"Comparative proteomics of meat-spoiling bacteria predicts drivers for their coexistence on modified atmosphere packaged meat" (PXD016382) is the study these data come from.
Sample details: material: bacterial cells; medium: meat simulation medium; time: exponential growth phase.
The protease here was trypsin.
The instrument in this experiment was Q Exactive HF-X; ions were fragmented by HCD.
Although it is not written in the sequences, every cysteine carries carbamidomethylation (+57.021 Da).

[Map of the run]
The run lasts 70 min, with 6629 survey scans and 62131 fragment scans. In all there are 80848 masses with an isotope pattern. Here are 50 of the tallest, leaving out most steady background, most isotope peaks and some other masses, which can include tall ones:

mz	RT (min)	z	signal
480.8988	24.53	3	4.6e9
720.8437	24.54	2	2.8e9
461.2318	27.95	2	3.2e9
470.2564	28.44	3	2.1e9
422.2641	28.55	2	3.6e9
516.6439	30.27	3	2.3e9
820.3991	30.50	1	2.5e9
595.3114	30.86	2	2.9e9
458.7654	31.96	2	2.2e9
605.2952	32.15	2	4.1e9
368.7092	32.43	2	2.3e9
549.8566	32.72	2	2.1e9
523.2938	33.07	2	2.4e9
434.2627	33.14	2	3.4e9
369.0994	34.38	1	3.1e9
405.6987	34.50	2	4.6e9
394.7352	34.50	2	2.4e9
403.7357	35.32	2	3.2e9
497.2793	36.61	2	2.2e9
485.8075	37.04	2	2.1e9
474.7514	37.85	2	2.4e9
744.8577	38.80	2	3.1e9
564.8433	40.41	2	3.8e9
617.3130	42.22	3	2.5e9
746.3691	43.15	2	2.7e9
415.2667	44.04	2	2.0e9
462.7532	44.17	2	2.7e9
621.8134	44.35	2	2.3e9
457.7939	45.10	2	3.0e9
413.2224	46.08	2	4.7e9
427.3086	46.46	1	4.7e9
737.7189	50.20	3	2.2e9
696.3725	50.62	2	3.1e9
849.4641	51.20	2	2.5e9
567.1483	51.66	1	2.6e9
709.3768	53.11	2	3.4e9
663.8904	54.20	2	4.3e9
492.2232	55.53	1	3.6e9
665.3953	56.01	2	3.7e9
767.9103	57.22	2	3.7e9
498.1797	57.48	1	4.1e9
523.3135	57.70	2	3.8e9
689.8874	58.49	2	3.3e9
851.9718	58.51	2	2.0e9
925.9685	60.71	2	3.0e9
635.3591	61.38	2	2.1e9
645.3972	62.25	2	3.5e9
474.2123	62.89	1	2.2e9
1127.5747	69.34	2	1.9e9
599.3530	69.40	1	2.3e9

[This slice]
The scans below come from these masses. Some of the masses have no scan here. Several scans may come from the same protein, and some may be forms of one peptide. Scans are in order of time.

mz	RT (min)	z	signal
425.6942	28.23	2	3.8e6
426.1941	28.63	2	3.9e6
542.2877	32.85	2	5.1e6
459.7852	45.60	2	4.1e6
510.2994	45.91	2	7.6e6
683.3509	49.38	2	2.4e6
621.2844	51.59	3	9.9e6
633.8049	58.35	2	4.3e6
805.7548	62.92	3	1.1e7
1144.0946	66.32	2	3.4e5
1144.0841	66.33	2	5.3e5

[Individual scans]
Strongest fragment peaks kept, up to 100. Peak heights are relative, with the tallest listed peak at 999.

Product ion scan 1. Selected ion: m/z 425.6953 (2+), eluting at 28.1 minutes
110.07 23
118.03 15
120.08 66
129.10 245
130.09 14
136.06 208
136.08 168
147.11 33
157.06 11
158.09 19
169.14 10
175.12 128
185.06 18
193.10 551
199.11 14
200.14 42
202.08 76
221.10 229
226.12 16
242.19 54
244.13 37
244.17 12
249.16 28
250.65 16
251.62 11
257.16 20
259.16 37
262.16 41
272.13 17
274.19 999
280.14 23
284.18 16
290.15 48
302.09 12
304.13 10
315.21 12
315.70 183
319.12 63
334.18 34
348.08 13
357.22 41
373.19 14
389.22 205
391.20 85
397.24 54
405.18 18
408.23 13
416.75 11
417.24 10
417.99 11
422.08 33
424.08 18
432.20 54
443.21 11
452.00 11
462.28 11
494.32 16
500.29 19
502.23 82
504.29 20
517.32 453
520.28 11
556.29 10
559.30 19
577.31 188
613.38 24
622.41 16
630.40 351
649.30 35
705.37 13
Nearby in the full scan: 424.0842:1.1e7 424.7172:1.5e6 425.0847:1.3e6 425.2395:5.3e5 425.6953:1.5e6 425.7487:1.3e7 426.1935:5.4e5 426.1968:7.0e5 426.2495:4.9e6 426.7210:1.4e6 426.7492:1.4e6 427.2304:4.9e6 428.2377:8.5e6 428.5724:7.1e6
Labelled peaks: y1 175.12, y2 290.15, y3 405.18, y4 502.23, y4^2 251.62, y5 649.30, b2 202.08, y1-NH3 158.09, b2-NH3 185.06, immonium F 120.08
ID: SNFPDDR
Confidence: 0.90
Likely also present: GYIKDVR [z=2] - b2 221.10, y2 274.19, b3 334.18, y3 389.22, b4 462.28, y4 517.32, b5 577.31, y5 630.40

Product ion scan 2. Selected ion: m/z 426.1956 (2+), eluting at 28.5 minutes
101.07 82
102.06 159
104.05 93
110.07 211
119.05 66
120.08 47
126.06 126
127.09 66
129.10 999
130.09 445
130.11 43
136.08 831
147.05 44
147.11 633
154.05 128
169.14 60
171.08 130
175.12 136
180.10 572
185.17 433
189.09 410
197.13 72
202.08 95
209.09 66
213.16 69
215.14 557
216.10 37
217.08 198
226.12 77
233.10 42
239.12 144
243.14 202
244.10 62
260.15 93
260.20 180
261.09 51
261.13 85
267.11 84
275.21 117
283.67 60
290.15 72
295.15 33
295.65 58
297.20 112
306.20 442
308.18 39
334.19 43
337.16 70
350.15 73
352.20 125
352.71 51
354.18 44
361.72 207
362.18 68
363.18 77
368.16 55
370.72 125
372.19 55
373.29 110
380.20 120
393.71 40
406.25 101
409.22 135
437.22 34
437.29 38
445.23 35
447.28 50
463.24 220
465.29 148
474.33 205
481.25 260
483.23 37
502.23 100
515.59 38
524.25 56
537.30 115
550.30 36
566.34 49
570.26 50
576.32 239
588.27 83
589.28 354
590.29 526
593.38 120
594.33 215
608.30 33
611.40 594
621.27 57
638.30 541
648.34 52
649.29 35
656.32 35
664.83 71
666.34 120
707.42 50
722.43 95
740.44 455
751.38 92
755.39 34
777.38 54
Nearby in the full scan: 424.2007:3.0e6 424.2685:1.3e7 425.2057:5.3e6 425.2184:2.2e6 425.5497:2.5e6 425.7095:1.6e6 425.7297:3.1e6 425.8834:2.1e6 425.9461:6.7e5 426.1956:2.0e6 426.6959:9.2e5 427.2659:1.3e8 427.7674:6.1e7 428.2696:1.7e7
Labelled peaks: -
ID: no reliable match

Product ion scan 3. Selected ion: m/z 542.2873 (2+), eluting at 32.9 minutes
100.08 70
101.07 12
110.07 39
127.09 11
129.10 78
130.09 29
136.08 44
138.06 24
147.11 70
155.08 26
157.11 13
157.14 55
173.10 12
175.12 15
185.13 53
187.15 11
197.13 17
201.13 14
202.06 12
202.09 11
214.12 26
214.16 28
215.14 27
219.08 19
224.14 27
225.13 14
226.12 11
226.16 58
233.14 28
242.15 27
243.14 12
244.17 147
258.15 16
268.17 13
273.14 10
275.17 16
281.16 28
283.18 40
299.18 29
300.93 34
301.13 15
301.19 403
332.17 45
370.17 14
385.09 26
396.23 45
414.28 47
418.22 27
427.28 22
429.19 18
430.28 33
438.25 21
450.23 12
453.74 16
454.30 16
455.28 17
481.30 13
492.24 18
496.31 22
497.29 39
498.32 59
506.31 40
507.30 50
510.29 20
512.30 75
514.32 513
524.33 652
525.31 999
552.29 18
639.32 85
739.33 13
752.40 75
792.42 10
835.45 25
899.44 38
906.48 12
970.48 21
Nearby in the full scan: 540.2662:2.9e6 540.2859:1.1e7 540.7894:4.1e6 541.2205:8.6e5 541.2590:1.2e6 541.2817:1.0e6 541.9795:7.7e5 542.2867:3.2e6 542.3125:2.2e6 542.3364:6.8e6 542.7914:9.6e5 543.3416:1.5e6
Labelled peaks: y1 147.11, y2 275.17, y4 552.29, y5 639.32, y6 752.40, y7 899.44, y7^2 450.23, y8 970.48, b2 185.13, b3 332.17, y1-H2O 129.10, y1-NH3 130.09, y2-NH3 258.15, y7-CH4SO^2 418.22, y8-CH4SO 906.48, b3-CH4SO 268.17, a2 157.14, immonium Q 101.07, immonium Y 136.08
ID: LAM(ox)ISNYQK
Confidence: 0.90

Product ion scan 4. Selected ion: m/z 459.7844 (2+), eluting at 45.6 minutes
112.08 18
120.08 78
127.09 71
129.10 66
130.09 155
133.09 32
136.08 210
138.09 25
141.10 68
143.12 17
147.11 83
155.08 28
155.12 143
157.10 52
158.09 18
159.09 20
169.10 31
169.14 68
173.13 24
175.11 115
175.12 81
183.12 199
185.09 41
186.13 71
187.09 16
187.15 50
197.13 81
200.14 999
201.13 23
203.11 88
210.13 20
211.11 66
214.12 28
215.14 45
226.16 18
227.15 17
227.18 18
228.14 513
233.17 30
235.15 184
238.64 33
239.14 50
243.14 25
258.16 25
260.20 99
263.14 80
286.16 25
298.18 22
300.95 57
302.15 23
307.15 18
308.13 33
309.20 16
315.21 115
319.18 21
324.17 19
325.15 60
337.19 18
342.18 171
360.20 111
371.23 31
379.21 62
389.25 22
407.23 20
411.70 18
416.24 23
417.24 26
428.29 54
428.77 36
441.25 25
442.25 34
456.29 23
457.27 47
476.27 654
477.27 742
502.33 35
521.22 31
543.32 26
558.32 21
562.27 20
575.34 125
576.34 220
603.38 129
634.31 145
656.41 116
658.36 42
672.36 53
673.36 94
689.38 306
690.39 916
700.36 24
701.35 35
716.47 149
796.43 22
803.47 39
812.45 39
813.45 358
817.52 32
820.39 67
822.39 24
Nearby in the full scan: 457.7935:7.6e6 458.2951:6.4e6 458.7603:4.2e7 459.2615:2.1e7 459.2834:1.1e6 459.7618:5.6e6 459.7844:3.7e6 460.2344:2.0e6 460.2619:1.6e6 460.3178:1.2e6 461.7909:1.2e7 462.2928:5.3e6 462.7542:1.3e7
Labelled peaks: y1 147.11, y2 260.20, y3 389.25, y4 502.33, y5 603.38, y6 716.47, y7 817.52, b2 203.11, b4 417.24, y1-H2O 129.10, y1-NH3 130.09, y3-H2O 371.23, b2-H2O 185.09, b3-H2O 298.18, a2 175.11
ID: TTLTIEIK
Confidence: 0.90
Likely also present: YVIDLPAK [z=2] - b2 263.14, y3 315.21, y4 428.29, y5 543.32, y6 656.41

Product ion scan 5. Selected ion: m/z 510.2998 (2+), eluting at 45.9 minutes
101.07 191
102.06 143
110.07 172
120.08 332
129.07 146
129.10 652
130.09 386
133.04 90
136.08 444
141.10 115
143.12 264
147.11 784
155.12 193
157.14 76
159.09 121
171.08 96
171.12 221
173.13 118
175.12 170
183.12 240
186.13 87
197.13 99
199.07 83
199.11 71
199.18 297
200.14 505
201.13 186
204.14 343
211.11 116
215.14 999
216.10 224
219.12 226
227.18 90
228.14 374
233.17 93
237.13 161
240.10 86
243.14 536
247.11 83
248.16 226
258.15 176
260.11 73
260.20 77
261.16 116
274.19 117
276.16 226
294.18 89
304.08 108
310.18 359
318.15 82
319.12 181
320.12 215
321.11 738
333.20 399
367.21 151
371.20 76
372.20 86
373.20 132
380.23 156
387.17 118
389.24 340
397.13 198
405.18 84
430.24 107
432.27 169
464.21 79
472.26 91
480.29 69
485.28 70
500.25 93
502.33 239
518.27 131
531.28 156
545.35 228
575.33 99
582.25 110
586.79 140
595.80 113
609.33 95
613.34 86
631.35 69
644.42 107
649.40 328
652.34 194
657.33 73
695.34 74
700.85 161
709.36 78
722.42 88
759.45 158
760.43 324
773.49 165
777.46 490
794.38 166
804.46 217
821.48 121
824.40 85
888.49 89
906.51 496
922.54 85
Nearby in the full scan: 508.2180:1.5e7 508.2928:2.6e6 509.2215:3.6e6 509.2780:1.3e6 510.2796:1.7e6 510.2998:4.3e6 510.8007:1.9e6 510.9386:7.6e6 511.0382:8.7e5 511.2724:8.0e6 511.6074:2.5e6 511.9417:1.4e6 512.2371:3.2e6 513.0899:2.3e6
Labelled peaks: y1 147.11, y3 389.24, y4 502.33, y5 649.40, y6 777.46, y7 906.51, b2 243.14, b3 371.20, b4 518.27, b5 631.35, y1-H2O 129.10, y1-NH3 130.09, y2-H2O 258.15, y6-H2O 759.45, y6-NH3 760.43, y6-H2O^2 380.23, y7-H2O 888.49, b4-H2O 500.25, b5-H2O 613.34, a2 215.14, int(EQF-H2O) 387.17, int(EQF) 405.18, immonium Q 101.07, immonium E 102.06, immonium F 120.08
ID: IEQFLIEK
Confidence: 0.99

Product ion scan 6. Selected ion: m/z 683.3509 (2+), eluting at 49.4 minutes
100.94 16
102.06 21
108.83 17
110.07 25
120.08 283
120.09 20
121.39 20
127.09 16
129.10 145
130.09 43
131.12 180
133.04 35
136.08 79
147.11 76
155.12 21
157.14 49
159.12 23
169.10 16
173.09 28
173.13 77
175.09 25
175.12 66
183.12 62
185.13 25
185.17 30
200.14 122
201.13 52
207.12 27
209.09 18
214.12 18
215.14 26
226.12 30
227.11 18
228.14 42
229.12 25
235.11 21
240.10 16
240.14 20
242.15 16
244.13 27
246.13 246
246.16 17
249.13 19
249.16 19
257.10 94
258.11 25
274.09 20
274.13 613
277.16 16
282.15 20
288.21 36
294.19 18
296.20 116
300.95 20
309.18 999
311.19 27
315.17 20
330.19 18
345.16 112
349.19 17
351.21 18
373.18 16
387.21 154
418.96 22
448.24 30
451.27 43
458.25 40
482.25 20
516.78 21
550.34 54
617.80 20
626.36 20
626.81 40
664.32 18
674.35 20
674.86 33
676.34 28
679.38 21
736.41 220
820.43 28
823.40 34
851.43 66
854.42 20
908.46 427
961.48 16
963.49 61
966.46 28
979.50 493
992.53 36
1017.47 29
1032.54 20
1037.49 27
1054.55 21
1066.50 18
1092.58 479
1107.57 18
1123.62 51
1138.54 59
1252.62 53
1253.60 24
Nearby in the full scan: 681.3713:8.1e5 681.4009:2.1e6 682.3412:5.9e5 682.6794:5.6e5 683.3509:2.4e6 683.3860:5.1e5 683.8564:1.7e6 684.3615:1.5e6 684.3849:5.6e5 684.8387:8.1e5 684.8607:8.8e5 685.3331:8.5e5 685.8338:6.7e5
Labelled peaks: y1 175.12, y2 288.21, y3 451.27, y4 550.34, y5 679.38, y6 736.41, y7 851.43, y8 908.46, y9 979.50, y10 1092.58, y11 1252.62, y11^2 626.81, b2 274.13, b3 387.21, b4 458.25, y9-H2O 961.48, y11-H2O^2 617.80, a2 246.13, precursor-H2O^2 674.35, int(LA-CO) 157.14, int(LA) 185.13, int(EV-CO) 201.13, int(EV) 229.12, int(LAG) 242.15, int(YL-CO) 249.16, int(YL) 277.16, int(CLA) 345.16, immonium E 102.06, immonium C(cam) 133.04, immonium Y 136.08, precursor-H2O^2+i 674.86
ID: ICLAGDGEVYLR
Confidence: 0.90

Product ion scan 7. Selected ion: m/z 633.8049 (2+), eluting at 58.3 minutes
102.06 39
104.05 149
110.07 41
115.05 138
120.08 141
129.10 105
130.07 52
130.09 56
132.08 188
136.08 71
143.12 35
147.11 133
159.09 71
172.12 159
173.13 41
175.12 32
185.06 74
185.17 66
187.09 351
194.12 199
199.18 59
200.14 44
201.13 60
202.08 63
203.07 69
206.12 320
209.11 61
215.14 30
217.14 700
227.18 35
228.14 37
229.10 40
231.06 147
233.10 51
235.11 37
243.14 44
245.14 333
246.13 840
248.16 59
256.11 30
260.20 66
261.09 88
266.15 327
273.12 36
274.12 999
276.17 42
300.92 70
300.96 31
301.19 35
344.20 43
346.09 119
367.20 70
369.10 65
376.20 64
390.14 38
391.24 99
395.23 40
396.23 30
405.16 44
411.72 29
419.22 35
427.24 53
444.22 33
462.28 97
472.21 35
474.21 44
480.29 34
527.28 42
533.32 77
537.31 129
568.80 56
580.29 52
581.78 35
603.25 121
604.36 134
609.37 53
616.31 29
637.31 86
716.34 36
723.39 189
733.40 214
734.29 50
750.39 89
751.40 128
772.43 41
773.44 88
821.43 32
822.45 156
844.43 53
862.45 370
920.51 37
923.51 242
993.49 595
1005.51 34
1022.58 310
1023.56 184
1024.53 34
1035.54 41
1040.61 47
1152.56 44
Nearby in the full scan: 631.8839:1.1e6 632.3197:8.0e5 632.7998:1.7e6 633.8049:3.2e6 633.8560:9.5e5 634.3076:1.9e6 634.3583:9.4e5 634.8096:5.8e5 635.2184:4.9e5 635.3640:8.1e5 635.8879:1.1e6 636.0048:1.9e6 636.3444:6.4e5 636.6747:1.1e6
Labelled peaks: y1 147.11, y2 260.20, y3 391.24, y4 462.28, y5 533.32, y6 604.36, y7 733.40, y7^2 367.20, y8 862.45, y9 993.49, b2 274.12, b3 405.16, b6 734.29, y1-H2O 129.10, y1-NH3 130.09, y8-H2O 844.43, y10-NH3^2 581.78, b2-H2O 256.11, a2 246.13, int(MEE) 390.14, immonium E 102.06, immonium M 104.05, immonium W 159.09
ID: SWMEEAAAMIK
Confidence: 0.99
Likely also present: MIVTVWGLGYK [z=2] - b2 245.14, b3 344.20, y4 480.29, y5 537.31, y6 723.39, y8 923.51, y9 1022.58

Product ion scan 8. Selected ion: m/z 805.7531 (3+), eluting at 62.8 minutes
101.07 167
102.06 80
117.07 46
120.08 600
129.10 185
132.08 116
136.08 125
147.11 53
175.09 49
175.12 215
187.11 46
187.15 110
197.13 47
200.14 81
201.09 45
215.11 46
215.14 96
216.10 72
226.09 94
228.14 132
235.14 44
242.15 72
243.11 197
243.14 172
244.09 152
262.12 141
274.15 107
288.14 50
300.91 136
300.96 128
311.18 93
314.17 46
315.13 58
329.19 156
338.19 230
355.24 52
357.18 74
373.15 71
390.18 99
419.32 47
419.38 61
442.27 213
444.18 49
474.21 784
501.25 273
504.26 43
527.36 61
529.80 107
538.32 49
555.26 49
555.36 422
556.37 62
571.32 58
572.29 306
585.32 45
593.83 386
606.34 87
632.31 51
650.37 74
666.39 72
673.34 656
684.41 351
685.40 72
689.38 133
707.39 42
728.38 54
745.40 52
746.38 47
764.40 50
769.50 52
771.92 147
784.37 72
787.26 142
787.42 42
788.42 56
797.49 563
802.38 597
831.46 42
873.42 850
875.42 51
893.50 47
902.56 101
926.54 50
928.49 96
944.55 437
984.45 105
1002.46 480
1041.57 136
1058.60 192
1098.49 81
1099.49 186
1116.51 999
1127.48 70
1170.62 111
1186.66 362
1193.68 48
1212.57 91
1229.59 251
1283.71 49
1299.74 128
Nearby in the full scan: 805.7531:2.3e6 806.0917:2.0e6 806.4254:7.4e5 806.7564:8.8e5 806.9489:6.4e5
Labelled peaks: y1 175.12, y2 338.19, y3 501.25, y4 572.29, y5 673.34, y6 802.38, y7 873.42, y8 1002.46, y9 1116.51, y10 1229.59, b2 200.14, b3 329.19, b4 442.27, b5 555.36, b6 684.41, b7 797.49, b8 944.55, b9 1058.60, b9^2 529.80, b10 1186.66, b10^2 593.83, b11 1299.74, b11^2 650.37, b12^2 707.39, b13^2 771.92, y4-NH3 555.26, y6-H2O 784.37, y8-H2O 984.45, y9-H2O 1098.49, y9-NH3 1099.49, y10-NH3 1212.57, b3-H2O 311.18, b6-H2O 666.39, b8-H2O 926.54, b9-NH3 1041.57, b10-NH3^2 585.32, a5 527.36, int(AE) 201.09, int(EL-CO) 215.14, int(NE-CO) 216.10, int(NE-H2O) 226.09, int(LN) 228.14, int(QL) 242.15, int(NQ) 243.11, int(EL) 243.14, int(NE) 244.09, int(FN) 262.12, int(AEL) 314.17, int(NEA) 315.13, int(LNE) 357.18, int(FNQ) 390.18, int(NEAE) 444.18, immonium Q 101.07, immonium E 102.06, immonium F 120.08, immonium Y 136.08
ID: KAELLELFNQLNEAETAYYR
Confidence: 0.99

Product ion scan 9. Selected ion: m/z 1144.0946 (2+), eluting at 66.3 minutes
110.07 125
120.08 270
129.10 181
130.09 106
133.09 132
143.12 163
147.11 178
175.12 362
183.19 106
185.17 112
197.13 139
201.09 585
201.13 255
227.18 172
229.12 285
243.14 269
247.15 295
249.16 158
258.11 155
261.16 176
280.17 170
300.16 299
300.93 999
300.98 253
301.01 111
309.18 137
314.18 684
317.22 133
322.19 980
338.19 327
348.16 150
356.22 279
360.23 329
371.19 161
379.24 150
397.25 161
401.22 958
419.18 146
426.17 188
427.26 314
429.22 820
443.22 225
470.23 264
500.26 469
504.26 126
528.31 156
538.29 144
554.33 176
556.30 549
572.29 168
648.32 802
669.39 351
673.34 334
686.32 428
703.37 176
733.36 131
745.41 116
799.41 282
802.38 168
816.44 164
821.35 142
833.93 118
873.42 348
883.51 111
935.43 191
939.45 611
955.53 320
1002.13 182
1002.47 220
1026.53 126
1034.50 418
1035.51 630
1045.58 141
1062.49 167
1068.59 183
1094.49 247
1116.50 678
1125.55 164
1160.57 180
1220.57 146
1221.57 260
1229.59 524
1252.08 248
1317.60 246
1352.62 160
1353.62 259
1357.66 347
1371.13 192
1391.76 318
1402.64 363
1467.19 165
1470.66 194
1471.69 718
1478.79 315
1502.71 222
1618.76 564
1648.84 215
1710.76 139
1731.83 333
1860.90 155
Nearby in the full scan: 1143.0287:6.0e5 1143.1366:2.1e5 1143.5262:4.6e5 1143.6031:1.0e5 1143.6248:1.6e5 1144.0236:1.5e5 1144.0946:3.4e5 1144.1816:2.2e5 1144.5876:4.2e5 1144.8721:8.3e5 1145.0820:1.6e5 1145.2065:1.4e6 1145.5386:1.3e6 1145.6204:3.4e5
Compared with scan 8, this peptide measures about 128.06 Da lighter. Recurring here: that scan's y2, y4, y5, y6, y7, y8, y9 and y10.
Labelled peaks: y1 175.12, y2 338.19, y4 572.29, y5 673.34, y6 802.38, y7 873.42, y8 1002.47, y9 1116.50, y10 1229.59, y11 1357.66, y12 1471.69, y13 1618.76, y14 1731.83, y15 1860.90, b2 201.09, b3 314.18, b4 427.26, b5 556.30, b6 669.39, b7 816.44, y17-NH3^2 1035.51, b5-H2O 538.29, a5 528.31, int(ELL) 356.22, immonium F 120.08
ID: AELLELFNQLNEAETAYYR
Confidence: 0.90

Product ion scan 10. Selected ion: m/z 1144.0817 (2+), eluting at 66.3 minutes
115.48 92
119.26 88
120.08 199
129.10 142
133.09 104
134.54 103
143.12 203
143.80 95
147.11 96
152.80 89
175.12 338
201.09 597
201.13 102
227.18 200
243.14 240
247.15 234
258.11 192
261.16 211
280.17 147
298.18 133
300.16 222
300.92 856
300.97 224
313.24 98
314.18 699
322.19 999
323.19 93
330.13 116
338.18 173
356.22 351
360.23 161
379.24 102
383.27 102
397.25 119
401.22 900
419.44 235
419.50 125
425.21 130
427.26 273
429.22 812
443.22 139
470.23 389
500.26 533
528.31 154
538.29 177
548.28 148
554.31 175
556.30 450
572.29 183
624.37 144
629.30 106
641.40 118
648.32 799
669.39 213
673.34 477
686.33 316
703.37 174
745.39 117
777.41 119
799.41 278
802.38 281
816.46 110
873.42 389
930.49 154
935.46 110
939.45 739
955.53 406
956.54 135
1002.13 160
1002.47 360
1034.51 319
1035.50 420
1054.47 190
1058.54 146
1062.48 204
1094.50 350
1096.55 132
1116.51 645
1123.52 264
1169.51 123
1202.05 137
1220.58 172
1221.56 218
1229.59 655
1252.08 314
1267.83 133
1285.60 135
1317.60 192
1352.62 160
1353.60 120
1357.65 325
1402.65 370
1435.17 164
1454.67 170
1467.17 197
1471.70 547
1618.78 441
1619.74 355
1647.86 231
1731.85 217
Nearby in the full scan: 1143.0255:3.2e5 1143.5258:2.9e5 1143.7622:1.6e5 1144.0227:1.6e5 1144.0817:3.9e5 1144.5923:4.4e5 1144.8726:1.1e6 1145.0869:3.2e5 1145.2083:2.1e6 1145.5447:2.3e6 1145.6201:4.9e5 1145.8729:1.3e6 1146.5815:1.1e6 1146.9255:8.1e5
The same precursor as scan 9 and at about the same time. The peaks in common include that scan's y7, y8, y9, y10, y11, y12, y13 and y14.
Labelled peaks: y1 175.12, y2 338.18, y4 572.29, y5 673.34, y6 802.38, y7 873.42, y8 1002.47, y9 1116.51, y10 1229.59, y11 1357.65, y12 1471.70, y13 1618.78, y14 1731.85, b2 201.09, b3 314.18, b4 427.26, b5 556.30, b6 669.39, b7 816.46, b8 930.49, y12-NH3 1454.67, b5-H2O 538.29, a5 528.31, a6 641.40, int(EAE) 330.13, int(ELL) 356.22, immonium F 120.08
ID: AELLELFNQLNEAETAYYR
Confidence: 0.99

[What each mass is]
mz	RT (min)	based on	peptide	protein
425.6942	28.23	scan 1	SNFPDDR	Inositol monophosphatase family protein (A0AAW9JXD4)
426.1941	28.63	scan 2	not assigned	-
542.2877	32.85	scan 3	LAM(ox)ISNYQK	Uncharacterized protein (A0AAW9K3Q7)
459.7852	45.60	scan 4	TTLTIEIK	Inositol monophosphatase family protein (A0AAW9JXD4)
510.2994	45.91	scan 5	IEQFLIEK	Inositol monophosphatase family protein (A0AAW9JXD4)
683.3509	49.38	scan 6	ICLAGDGEVYLR	Uncharacterized protein (A0AAW9K3Q7)
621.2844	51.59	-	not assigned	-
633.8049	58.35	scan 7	SWMEEAAAMIK	Inositol monophosphatase family protein (A0AAW9JXD4)
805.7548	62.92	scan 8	KAELLELFNQLNEAETAYYR	Uncharacterized protein (A0AAW9K3Q7)
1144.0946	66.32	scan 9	AELLELFNQLNEAETAYYR	Uncharacterized protein (A0AAW9K3Q7)
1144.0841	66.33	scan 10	AELLELFNQLNEAETAYYR	Uncharacterized protein (A0AAW9K3Q7)

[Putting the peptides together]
- Scans 1, 4, 5 and 7: 4 peptides of Inositol monophosphatase family protein (RAK27_16770, A0AAW9JXD4). These scans cover residues 12-22, 27-34, 48-55 and 58-64 of its 259 residues.
- Scans 3, 6, 8, 9 and 10: 4 peptides of Uncharacterized protein (RAK27_17335, A0AAW9K3Q7). These scans cover residues 65-105 of its 140 residues.